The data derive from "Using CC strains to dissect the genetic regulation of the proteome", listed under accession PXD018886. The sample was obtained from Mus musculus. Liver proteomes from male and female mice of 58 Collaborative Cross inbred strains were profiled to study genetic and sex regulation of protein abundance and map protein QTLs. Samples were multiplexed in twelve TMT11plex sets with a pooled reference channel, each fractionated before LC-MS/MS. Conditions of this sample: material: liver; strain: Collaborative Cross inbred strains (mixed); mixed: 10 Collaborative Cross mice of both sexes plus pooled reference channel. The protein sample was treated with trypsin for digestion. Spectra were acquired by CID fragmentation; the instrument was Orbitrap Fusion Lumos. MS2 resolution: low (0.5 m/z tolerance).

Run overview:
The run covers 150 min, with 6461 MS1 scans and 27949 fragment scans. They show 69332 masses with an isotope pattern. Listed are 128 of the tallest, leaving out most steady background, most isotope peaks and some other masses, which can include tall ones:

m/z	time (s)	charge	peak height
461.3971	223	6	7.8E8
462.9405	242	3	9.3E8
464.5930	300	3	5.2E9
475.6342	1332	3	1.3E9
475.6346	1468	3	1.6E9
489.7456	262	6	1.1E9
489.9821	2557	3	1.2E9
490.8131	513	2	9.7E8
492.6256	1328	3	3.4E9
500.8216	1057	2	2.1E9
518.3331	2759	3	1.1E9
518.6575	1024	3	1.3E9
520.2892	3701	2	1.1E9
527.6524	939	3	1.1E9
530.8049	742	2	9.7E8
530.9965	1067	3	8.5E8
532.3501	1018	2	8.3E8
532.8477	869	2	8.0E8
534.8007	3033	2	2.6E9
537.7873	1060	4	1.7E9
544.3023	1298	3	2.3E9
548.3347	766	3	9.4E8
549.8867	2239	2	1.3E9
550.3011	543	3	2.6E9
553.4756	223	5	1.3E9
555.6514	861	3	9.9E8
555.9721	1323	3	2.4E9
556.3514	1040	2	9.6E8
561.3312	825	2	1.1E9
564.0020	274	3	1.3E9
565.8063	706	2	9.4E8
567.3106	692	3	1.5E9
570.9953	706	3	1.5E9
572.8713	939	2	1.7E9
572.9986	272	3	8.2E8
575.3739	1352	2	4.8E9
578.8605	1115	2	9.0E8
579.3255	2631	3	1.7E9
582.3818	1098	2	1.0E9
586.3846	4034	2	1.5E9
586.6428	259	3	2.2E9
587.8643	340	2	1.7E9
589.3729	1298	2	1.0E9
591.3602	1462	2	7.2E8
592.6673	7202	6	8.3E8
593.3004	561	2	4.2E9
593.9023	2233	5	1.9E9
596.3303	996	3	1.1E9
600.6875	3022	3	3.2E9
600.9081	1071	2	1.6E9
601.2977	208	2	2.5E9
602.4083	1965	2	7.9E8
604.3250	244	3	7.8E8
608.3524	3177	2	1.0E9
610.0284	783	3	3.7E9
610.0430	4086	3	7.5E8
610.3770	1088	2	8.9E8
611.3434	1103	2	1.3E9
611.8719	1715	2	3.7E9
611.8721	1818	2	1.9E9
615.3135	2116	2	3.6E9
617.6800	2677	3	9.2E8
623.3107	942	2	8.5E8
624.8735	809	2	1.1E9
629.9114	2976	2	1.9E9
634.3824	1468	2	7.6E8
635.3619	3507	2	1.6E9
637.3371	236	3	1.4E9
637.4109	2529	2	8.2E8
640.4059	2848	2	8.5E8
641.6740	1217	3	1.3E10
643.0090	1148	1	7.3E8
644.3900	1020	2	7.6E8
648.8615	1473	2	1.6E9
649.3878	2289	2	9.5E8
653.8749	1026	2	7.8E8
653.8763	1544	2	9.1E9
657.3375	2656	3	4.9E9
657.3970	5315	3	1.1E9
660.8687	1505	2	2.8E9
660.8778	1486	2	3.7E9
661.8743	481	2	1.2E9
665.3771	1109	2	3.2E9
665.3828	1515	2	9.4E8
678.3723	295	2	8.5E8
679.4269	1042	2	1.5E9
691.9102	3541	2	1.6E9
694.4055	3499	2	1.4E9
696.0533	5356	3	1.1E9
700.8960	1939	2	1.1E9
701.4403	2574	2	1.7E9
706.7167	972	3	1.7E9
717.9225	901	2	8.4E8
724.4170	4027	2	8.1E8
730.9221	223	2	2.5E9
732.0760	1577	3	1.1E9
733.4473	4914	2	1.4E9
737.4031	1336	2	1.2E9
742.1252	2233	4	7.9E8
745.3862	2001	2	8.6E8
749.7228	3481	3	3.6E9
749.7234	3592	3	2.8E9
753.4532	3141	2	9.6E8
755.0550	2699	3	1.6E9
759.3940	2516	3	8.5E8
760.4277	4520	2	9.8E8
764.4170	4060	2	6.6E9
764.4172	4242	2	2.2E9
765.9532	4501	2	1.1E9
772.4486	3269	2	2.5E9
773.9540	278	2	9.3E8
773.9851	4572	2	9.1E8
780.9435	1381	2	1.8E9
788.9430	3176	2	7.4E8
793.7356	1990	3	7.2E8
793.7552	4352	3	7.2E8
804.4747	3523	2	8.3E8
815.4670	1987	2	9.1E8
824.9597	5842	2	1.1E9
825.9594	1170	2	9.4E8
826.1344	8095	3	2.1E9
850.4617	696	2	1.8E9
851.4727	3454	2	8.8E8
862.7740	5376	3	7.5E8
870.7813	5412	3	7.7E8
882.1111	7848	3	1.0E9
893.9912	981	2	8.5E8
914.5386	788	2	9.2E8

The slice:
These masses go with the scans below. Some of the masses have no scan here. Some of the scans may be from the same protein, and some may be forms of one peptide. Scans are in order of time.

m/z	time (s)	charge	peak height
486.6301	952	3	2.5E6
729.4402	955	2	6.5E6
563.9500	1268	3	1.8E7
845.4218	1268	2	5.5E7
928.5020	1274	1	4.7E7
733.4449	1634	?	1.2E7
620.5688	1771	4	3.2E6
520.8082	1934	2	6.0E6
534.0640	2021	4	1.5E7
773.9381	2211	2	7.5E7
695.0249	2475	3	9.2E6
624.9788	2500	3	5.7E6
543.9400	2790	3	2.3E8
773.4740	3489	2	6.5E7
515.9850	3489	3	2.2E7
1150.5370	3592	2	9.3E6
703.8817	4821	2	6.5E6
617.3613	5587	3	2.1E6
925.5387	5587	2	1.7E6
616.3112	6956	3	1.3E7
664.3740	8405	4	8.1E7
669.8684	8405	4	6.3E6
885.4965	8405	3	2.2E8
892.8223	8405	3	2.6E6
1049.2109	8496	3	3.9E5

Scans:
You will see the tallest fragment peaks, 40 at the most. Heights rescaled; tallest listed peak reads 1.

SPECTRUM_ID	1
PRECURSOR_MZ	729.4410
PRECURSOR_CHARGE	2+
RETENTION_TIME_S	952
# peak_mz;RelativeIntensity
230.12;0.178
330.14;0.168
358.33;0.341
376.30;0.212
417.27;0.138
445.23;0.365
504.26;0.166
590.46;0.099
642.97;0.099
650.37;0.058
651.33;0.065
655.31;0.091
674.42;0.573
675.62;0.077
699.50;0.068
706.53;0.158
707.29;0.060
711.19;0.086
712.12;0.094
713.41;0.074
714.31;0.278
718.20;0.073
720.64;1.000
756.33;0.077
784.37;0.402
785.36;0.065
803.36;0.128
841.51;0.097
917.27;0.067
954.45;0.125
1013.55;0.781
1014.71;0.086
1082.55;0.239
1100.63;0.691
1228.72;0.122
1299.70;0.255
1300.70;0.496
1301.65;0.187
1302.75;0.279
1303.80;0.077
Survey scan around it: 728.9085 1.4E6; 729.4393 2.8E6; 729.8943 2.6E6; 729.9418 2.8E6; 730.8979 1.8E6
Explained peaks: 376.30 -> y1, 504.26 -> y2, 674.42 -> y4, 803.36 -> y5, 1013.55 -> y7, 1100.63 -> y8, 358.33 -> b1, 445.23 -> b2, 655.31 -> b4, 784.37 -> b5, 841.51 -> b6, 954.45 -> b7, 1082.55 -> b8, 330.14 -> a1, 417.27 -> a2, 756.33 -> a5, 720.64 -> prec-H2O^2, 675.62 -> y4+i, 1014.71 -> y7+i
ID: (tmt)-QSPLEGLQK(tmt) (very high)

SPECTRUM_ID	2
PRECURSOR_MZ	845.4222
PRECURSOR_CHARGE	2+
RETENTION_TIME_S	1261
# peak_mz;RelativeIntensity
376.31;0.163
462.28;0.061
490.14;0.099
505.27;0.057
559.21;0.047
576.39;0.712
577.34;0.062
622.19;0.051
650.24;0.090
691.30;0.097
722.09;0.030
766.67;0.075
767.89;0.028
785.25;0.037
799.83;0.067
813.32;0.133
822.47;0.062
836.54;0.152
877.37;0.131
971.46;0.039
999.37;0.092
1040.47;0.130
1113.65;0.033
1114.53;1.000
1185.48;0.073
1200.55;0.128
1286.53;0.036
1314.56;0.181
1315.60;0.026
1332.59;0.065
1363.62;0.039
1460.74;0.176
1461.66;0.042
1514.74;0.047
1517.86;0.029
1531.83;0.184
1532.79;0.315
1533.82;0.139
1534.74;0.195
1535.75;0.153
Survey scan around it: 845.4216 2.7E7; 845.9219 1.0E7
Explained peaks: 376.31 -> y1, 505.27 -> y2, 576.39 -> y3, 691.30 -> y4, 877.37 -> y5, 1040.47 -> y6, 1200.55 -> y7, 1363.62 -> y8, 490.14 -> b2, 650.24 -> b3, 813.32 -> b4, 999.37 -> b5, 1114.53 -> b6, 1185.48 -> b7, 1314.56 -> b8, 559.21 -> y3-NH3, 462.28 -> a2, 622.19 -> a3, 785.25 -> a4, 971.46 -> a5, 1286.53 -> a8, 836.54 -> prec-H2O^2, 577.34 -> y3+i, 1315.60 -> b8+i
ID: (tmt)-PYC(cam)YWDAEK(tmt) (very high)

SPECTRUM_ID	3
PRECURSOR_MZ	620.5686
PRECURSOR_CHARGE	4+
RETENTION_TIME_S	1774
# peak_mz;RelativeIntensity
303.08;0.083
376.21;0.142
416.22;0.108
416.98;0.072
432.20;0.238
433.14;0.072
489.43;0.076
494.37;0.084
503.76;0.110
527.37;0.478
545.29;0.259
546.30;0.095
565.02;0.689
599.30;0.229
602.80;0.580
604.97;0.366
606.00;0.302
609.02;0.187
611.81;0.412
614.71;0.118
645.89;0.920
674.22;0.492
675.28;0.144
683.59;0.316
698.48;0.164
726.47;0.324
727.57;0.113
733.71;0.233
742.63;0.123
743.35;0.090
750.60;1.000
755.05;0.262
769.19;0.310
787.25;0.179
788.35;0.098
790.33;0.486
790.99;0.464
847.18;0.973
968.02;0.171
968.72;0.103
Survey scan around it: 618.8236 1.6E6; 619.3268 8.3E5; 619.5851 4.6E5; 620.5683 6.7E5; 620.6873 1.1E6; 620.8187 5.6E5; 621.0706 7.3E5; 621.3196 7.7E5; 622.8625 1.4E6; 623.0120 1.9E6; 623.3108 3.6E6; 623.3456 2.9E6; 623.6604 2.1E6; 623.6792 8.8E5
Explained peaks: 303.08 -> y2, 432.20 -> y3, 545.29 -> y4, 674.22 -> y5, 787.25 -> y6, 698.48 -> b10^2, 755.05 -> b11^2, 503.76 -> b11^3, 790.33 -> b12^2, 527.37 -> b12^3, 847.18 -> b13^2, 565.02 -> b13^3, 602.80 -> b14^3, 968.02 -> b15^2, 645.89 -> b15^3, 683.59 -> b16^3, 726.47 -> b17^3, 769.19 -> b18^3, 433.14 -> y3+i, 546.30 -> y4+i, 675.28 -> y5+i, 788.35 -> y6+i
ID: (tmt)-QHESHNFNGDIALLELEQR (very high)

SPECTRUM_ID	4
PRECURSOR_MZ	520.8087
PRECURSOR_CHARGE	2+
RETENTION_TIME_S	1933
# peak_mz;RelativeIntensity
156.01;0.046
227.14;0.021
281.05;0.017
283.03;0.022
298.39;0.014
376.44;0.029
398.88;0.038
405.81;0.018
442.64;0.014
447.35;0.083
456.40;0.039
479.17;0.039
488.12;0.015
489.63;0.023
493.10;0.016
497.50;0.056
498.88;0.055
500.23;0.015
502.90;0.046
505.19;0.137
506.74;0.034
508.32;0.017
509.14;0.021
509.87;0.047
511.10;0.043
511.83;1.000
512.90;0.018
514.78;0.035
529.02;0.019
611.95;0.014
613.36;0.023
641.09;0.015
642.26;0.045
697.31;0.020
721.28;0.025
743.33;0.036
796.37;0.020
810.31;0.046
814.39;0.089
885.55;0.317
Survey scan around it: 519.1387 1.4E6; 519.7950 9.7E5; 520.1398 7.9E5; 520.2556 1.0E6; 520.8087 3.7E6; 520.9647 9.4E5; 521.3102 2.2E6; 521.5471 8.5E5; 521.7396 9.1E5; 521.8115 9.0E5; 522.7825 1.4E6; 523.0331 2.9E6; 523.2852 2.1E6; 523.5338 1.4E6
Explained peaks: 156.01 -> y1, 227.14 -> y2, 642.26 -> b3, 743.33 -> b4, 814.39 -> b5, 885.55 -> b6, 511.83 -> prec-H2O^2
ID: (tmt)-WILTAAH (high); alternatively (tmt)-WLLTAAH (very low); alternatively (tmt)-WLITAAH (very low)
Leucine and isoleucine cannot be told apart here.

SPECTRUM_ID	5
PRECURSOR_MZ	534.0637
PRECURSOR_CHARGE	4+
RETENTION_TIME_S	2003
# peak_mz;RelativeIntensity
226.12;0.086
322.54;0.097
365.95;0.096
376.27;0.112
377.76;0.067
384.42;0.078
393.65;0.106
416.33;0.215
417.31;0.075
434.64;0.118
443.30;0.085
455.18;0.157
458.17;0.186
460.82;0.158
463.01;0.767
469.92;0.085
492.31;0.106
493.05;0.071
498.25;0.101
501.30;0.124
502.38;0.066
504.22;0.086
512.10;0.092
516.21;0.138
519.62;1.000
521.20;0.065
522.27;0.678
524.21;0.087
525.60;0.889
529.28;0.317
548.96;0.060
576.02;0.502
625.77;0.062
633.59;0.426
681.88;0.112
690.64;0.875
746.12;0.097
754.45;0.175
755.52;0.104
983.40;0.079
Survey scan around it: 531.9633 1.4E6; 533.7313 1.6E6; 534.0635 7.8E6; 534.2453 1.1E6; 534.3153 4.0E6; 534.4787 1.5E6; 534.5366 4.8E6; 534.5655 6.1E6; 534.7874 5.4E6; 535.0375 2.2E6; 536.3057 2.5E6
Explained peaks: 365.95 -> y4^2, 463.01 -> y6^2, 519.62 -> y7^2, 576.02 -> y8^2, 384.42 -> y8^3, 690.64 -> y10^2, 460.82 -> y10^3, 416.33 -> b1, 529.28 -> b2, 377.76 -> b4^2, 983.40 -> b6, 492.31 -> b6^2, 548.96 -> b7^2, 501.30 -> a2, 434.64 -> y5^2 or b5^2, 633.59 -> y3 or y9^2, 754.45 -> b4 or y11^2, 417.31 -> b1+i
ID: (tmt)-WLPQNDLLGHPK(tmt)TR (moderate); alternatively (tmt)-WIPQNDLLGHPK(tmt)TR (very low)
Leucine and isoleucine cannot be told apart here.

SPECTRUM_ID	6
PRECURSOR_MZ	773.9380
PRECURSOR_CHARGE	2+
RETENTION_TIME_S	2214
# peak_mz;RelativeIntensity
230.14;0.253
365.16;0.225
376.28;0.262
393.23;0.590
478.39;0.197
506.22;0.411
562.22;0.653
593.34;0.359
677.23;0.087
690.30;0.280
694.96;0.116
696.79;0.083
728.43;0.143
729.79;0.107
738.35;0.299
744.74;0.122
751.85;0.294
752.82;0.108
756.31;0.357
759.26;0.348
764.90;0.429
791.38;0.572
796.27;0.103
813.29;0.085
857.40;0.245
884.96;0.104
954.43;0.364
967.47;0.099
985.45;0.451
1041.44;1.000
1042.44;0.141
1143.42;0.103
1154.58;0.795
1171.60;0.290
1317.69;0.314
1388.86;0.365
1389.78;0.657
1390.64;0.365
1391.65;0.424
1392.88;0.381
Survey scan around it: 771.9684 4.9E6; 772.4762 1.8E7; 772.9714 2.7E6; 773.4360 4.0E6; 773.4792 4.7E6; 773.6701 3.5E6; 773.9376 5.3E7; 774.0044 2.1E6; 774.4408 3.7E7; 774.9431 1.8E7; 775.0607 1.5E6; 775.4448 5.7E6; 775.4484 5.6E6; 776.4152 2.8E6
Explained peaks: 376.28 -> y1, 562.22 -> y2, 690.30 -> y3, 791.38 -> y4, 954.43 -> y5, 1041.44 -> y6, 1154.58 -> y7, 393.23 -> b1, 506.22 -> b2, 593.34 -> b3, 756.31 -> b4, 857.40 -> b5, 985.45 -> b6, 1171.60 -> b7, 738.35 -> b4-H2O, 967.47 -> b6-H2O, 365.16 -> a1, 764.90 -> prec-H2O^2, 1042.44 -> y6+i
ID: (tmt)-YLSYTQWK(tmt) (very high)

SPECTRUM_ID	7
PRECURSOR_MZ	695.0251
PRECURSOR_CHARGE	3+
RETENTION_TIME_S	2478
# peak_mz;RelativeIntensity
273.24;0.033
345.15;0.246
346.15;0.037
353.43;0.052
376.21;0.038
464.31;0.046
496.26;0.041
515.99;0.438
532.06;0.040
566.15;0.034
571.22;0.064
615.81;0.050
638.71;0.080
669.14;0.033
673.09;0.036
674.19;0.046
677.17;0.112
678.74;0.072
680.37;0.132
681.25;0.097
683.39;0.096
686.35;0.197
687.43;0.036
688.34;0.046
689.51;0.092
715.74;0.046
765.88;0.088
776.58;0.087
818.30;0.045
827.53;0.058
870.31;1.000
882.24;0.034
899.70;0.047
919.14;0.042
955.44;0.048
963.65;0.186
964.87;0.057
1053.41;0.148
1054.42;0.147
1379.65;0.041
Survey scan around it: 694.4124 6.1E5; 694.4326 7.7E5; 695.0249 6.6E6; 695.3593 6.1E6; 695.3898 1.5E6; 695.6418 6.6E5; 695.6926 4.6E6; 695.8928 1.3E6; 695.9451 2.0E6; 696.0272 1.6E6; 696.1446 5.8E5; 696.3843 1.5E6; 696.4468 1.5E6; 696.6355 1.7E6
Explained peaks: 1053.41 -> y8, 870.31 -> y14^2, 345.15 -> b1, 353.43 -> b4^2, 515.99 -> b7^2, 638.71 -> b9^2, 776.58 -> b11^2, 688.34 -> b4-NH3, 677.17 -> y5-H2O or a4, 686.35 -> b10-NH3^2 or b10-H2O^2
ID: (tmt)-N(deam)GFRPLDMNLYTQQR (moderate)

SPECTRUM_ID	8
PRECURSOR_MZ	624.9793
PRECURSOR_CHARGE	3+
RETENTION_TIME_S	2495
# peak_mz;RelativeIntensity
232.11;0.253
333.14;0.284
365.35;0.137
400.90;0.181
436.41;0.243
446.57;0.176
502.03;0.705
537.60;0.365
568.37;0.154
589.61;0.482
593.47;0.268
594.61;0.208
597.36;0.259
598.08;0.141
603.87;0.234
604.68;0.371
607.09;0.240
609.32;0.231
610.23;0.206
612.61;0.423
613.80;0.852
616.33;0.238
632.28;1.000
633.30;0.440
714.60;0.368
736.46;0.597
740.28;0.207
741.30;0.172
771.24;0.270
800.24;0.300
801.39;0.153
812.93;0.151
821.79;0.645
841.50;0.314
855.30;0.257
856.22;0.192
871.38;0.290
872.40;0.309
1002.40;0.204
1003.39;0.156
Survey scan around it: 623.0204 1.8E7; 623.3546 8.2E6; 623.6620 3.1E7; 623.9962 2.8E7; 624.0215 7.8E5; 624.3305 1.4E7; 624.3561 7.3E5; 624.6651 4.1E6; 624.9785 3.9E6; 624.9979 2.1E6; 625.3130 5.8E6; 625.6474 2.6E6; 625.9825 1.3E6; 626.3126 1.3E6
Explained peaks: 232.11 -> y2, 333.14 -> y3, 609.32 -> y5, 740.28 -> y6, 855.30 -> y7, 1002.40 -> y8, 502.03 -> y8^2, 537.60 -> y9^2, 632.28 -> b4, 365.35 -> b5^2, 400.90 -> b6^2, 871.38 -> b7, 436.41 -> b7^2, 714.60 -> b11^2, 771.24 -> b12^2, 821.79 -> b13^2, 633.30 -> b4+i, 1003.39 -> y8+i
ID: (tmt)-M(ox)VGVPAAFDMM(diox)LTGR (moderate); alternatively (tmt)-M(ox)VGVPAAFDM(diox)MLTGR (very low)
The peaks do not settle the modification site.

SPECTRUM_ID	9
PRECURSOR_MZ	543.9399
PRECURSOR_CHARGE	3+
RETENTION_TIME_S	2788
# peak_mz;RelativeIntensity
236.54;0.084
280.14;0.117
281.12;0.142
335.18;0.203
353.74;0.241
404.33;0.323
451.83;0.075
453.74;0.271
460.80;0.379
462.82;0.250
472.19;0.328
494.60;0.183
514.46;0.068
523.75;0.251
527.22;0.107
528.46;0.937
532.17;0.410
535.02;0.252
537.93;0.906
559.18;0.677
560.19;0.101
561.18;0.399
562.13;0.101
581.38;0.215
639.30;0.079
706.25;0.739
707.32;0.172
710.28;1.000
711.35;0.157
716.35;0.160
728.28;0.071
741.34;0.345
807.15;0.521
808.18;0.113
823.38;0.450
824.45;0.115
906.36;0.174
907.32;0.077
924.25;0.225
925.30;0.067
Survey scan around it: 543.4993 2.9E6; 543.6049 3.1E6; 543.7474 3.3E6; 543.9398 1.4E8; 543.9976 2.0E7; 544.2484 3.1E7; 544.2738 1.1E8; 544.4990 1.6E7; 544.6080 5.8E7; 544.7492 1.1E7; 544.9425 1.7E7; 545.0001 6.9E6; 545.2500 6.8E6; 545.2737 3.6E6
Explained peaks: 335.18 -> y2, 472.19 -> y3, 559.18 -> y4, 280.14 -> y4^2, 706.25 -> y5, 353.74 -> y5^2, 404.33 -> y6^2, 460.80 -> y7^2, 581.38 -> b3, 710.28 -> b4, 823.38 -> b5, 462.82 -> b6^2, 728.28 -> b10^2, 451.83 -> y7-H2O^2, 453.74 -> b6-H2O^2, 527.22 -> b7-H2O^2, 639.30 -> b9-H2O^2, 537.93 -> prec-H2O^3, 560.19 -> y4+i, 707.32 -> y5+i, 711.35 -> b4+i, 824.45 -> b5+i
ID: (tmt)-GFFELTFSHC(cam)R (very high)

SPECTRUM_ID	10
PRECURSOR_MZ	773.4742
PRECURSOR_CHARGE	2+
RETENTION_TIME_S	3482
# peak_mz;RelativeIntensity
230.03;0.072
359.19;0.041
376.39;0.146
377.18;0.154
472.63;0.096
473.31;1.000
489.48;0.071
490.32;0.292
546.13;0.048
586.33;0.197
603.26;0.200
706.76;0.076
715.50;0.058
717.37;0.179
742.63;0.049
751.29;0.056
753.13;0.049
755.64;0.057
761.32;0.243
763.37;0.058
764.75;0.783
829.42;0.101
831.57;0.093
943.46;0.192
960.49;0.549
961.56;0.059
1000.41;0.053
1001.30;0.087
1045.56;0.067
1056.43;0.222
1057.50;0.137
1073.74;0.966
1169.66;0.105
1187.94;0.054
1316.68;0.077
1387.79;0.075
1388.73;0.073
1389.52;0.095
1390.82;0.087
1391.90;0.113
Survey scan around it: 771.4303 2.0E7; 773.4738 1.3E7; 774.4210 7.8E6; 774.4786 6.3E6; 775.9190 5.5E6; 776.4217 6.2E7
Explained peaks: 376.39 -> y1, 473.31 -> y2, 586.33 -> y3, 715.50 -> y4, 829.42 -> y5, 943.46 -> y6, 472.63 -> y6^2, 1056.43 -> y7, 1169.66 -> y8, 377.18 -> b1, 490.32 -> b2, 603.26 -> b3, 717.37 -> b4, 831.57 -> b5, 960.49 -> b6, 1073.74 -> b7, 359.19 -> y1-NH3, 1045.56 -> a7, 764.75 -> prec-H2O^2, 961.56 -> b6+i, 1057.50 -> y7+i
ID: (tmt)-FLLNNEIPK(tmt) (very high)

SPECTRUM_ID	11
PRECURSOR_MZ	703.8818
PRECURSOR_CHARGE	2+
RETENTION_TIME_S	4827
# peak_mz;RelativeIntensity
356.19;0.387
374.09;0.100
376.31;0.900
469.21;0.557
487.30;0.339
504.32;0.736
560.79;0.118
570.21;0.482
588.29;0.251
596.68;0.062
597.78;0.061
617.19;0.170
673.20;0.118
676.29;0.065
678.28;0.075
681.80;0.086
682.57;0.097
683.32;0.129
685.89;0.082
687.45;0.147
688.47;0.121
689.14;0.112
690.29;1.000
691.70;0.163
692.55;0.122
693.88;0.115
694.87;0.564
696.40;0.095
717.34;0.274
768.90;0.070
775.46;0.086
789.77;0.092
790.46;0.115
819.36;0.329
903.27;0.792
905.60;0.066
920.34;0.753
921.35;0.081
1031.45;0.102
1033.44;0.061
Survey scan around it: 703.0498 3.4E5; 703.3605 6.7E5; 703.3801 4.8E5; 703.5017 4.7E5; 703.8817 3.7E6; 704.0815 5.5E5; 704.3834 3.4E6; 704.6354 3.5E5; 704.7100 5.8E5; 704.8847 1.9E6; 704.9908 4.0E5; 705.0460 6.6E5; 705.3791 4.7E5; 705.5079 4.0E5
Explained peaks: 376.31 -> y1, 504.32 -> y2, 690.29 -> y3, 819.36 -> y4, 920.34 -> y5, 1033.44 -> y6, 560.79 -> y7^2, 374.09 -> b3, 487.30 -> b4, 588.29 -> b5, 717.34 -> b6, 903.27 -> b7, 1031.45 -> b8, 356.19 -> b3-H2O, 469.21 -> b4-H2O, 570.21 -> b5-H2O, 694.87 -> prec-H2O^2, 921.35 -> y5+i
ID: (ac)-MISITEWQK(tmt) (very high)

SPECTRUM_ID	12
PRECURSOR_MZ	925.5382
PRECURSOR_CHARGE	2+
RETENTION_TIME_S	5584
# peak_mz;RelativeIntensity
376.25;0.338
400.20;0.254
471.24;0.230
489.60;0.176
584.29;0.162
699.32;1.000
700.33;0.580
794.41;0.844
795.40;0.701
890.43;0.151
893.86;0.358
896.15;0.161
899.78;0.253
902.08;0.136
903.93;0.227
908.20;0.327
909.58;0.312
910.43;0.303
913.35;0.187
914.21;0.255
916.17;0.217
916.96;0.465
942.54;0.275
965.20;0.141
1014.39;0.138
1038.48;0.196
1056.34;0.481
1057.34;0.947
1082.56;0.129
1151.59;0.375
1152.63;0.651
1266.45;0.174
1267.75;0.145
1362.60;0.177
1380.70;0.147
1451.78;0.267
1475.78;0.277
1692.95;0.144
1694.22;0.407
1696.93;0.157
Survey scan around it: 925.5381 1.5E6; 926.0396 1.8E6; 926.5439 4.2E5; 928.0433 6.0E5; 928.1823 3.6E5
Explained peaks: 376.25 -> y1, 794.41 -> y5, 909.58 -> y6, 1038.48 -> y7, 1151.59 -> y8, 1266.45 -> y9, 400.20 -> b2, 471.24 -> b3, 584.29 -> b4, 699.32 -> b5, 1362.60 -> y10-NH3, 700.33 -> b5+i
ID: (tmt)-GLALDLEDGTFIK(tmt) (very high)

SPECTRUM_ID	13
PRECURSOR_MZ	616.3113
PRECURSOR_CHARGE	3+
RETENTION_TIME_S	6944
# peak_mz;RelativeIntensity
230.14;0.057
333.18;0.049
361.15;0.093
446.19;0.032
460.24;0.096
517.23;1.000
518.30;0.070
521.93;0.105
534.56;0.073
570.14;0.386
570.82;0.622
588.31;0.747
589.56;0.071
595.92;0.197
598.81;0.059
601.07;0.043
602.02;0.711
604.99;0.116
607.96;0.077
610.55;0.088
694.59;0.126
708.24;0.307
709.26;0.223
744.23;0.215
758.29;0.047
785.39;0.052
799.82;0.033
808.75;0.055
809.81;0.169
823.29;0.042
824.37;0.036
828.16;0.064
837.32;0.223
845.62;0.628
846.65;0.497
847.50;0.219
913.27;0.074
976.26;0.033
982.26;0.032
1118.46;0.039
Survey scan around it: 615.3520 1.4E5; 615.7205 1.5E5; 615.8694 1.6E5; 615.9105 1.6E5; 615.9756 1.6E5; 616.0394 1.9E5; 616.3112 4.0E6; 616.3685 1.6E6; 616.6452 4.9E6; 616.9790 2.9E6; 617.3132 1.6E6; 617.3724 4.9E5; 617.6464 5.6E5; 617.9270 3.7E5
Explained peaks: 446.19 -> y4, 708.24 -> y6, 694.59 -> y13^2, 744.23 -> y14^2, 361.15 -> b1, 460.24 -> b2, 517.23 -> b3, 570.14 -> b9^2, 758.29 -> b12^2, 837.32 -> b14^2, 588.31 -> a4, 610.55 -> prec-H2O^3, 518.30 -> b3+i
ID: (tmt)-MVGVPAAFDMMLTGR and a sodium ion in place of a proton (+21.982 Da), position not fixed by the fragments (high)

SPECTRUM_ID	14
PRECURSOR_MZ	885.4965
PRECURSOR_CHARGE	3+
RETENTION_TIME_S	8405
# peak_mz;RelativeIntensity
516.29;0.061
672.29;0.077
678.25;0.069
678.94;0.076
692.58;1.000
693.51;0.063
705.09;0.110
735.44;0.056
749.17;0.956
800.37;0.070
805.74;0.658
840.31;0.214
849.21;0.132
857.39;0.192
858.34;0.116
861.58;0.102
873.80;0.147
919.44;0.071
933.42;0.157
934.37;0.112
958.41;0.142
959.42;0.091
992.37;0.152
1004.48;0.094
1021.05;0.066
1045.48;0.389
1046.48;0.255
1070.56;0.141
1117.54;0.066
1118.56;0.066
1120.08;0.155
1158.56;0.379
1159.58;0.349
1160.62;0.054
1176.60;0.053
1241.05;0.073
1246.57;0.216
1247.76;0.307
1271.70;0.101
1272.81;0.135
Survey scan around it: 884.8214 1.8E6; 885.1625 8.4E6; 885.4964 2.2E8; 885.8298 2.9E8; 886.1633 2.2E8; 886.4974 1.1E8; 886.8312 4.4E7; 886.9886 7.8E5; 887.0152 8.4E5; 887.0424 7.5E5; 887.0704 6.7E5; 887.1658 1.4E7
Explained peaks: 516.29 -> y4, 672.29 -> y6, 857.39 -> y8, 958.41 -> y9, 1045.48 -> y10, 1158.56 -> y11, 1271.70 -> y12, 705.09 -> y13^2, 861.58 -> y16^2, 933.42 -> b6, 1004.48 -> b7, 1117.54 -> b8, 1246.57 -> b9, 692.58 -> b10^2, 749.17 -> b11^2, 805.74 -> b12^2, 849.21 -> b13^2, 992.37 -> b16^2, 1070.56 -> b18^2, 1120.08 -> b19^2, 1176.60 -> b20^2, 858.34 -> y8+i, 934.37 -> b6+i, 959.42 -> y9+i, 1046.48 -> y10+i, 1159.58 -> y11+i
ID: (tmt)-LLQYADALEHLLSTGQGVVLER (very high)

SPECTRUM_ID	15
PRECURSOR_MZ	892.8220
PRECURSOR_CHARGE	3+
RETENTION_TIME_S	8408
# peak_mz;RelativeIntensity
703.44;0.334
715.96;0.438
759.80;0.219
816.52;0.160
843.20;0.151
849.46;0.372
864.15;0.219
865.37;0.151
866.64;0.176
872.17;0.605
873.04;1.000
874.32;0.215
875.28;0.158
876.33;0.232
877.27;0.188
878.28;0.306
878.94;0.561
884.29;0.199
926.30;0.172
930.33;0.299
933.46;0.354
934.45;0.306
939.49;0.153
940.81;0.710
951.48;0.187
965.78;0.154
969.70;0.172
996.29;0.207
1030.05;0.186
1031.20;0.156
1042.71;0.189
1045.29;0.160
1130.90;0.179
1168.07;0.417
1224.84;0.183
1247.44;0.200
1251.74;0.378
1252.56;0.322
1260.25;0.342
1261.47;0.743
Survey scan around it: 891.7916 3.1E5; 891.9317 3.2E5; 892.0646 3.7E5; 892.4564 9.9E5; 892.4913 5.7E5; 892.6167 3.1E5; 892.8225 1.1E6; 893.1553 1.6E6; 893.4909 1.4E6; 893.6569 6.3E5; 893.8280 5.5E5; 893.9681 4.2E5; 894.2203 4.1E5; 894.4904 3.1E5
Compared with scan 14, the neutral mass is about 21.98 Da heavier. Recurring here: that scan's b6. Moved by the same mass, divided by the ion's charge: scan 14's b10^2 to 703.44, b11^2 to 759.80, b12^2 to 816.52, b19^2 to 1130.90.
Explained peaks: 965.78 -> y18^2, 1168.07 -> y21^2, 933.46 -> b6, 703.44 -> b10^2, 759.80 -> b11^2, 816.52 -> b12^2, 939.49 -> b15^2, 1130.90 -> b19^2, 1251.74 -> b21^2, 930.33 -> y17^2 or b15-H2O^2
ID: (tmt)-LLQYADALEHLLSTGQGVVLER, carrying a sodium ion in place of a proton (+21.982 Da) at an undetermined site (high)

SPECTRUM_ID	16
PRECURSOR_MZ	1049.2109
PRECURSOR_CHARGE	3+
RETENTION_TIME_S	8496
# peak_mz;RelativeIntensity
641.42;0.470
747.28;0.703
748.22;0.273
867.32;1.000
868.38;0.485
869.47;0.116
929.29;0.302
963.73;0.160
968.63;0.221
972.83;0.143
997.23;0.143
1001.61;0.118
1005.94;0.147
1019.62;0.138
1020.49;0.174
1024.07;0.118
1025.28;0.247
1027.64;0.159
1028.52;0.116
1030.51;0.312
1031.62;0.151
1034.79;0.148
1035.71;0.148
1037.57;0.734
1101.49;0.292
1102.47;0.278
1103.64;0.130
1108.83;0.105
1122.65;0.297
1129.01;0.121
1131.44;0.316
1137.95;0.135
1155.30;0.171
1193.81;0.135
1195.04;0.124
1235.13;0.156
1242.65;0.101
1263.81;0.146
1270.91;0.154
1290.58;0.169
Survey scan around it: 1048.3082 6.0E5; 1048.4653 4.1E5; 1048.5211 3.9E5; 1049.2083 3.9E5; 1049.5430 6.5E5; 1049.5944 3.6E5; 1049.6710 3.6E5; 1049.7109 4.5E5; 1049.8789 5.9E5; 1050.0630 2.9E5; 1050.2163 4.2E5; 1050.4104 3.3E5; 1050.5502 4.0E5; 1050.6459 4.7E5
Explained peaks: 641.42 -> y4, 867.32 -> y6, 968.63 -> y7, 747.28 -> b4, 1030.51 -> b6, 1101.49 -> b7, 929.29 -> b14^2, 972.83 -> b15^2, 748.22 -> b4+i, 868.38 -> y6+i, 1031.62 -> b6+i
ID: (tmt)-C(cam)MLLPWAPADMLDLSFSTPEPPAK(tmt) (high)

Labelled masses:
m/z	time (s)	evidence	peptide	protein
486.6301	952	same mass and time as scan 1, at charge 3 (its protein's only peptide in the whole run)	(tmt)-QSPLEGLQK(tmt)	Aven (rests on one peptide)
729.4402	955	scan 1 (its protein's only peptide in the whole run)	(tmt)-QSPLEGLQK(tmt)	Aven (rests on one peptide)
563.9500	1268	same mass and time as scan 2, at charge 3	(tmt)-PYC(cam)YWDAEK(tmt)	Got1
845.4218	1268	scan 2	(tmt)-PYC(cam)YWDAEK(tmt)	Got1
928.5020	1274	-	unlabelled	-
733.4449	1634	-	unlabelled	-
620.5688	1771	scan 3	(tmt)-QHESHNFNGDIALLELEQR	C1rl
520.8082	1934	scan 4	(tmt)-WILTAAH	C1rl (or a close relative)
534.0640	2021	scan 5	(tmt)-WLPQNDLLGHPK(tmt)TR (I or L uncertain)	Ugt1a9 (or a close relative)
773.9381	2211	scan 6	(tmt)-YLSYTQWK(tmt)	Ugt1a9
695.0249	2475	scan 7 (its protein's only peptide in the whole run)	(tmt)-N(deam)GFRPLDMNLYTQQR (uncertain)	Larp4b, if the peptide is right (rests on one peptide)
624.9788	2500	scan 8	(tmt)-M(ox)VGVPAAFDMM(diox)LTGR (site uncertain)	Hadha
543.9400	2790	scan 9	(tmt)-GFFELTFSHC(cam)R	Ugt1a9
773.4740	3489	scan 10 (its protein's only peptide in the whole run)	(tmt)-FLLNNEIPK(tmt)	Casp8 (rests on one peptide)
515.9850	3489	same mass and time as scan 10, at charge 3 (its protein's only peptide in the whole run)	(tmt)-FLLNNEIPK(tmt)	Casp8 (rests on one peptide)
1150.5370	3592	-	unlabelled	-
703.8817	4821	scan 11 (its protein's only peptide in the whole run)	(ac)-MISITEWQK(tmt)	Golt1a (rests on one peptide)
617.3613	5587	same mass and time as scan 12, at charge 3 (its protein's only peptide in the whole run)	(tmt)-GLALDLEDGTFIK(tmt)	Nt5dc1 (rests on one peptide)
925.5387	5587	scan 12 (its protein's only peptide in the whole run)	(tmt)-GLALDLEDGTFIK(tmt)	Nt5dc1 (rests on one peptide)
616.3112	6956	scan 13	(tmt)-MVGVPAAFDMMLTGR, carrying a sodium ion in place of a proton (+21.982 Da) at an undetermined site	Hadha
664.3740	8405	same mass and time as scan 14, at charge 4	(tmt)-LLQYADALEHLLSTGQGVVLER	Ndufa10
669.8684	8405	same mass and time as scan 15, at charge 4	(tmt)-LLQYADALEHLLSTGQGVVLER, carrying a sodium ion in place of a proton (+21.982 Da) at an undetermined site	Ndufa10
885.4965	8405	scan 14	(tmt)-LLQYADALEHLLSTGQGVVLER	Ndufa10
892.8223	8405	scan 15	(tmt)-LLQYADALEHLLSTGQGVVLER with a sodium ion in place of a proton (+21.982 Da) (unlocalised)	Ndufa10
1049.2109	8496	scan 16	(tmt)-C(cam)MLLPWAPADMLDLSFSTPEPPAK(tmt)	Ttll12

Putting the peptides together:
- Scans 3 and 4: 2 peptides of Complement C1r subcomponent-like protein (C1rl, Q3UZ09). These scans cover residues 272-278 and 325-343 of its 482 residues. 1 of the peptides could also come from a close relative.
- Scans 5, 6 and 9: 3 peptides of UDP-glucuronosyltransferase 1A9 (Ugt1a9, Q62452). These scans cover residues 90-97, 113-123 and 349-362 of its 528 residues. 1 of the peptides could also come from a close relative.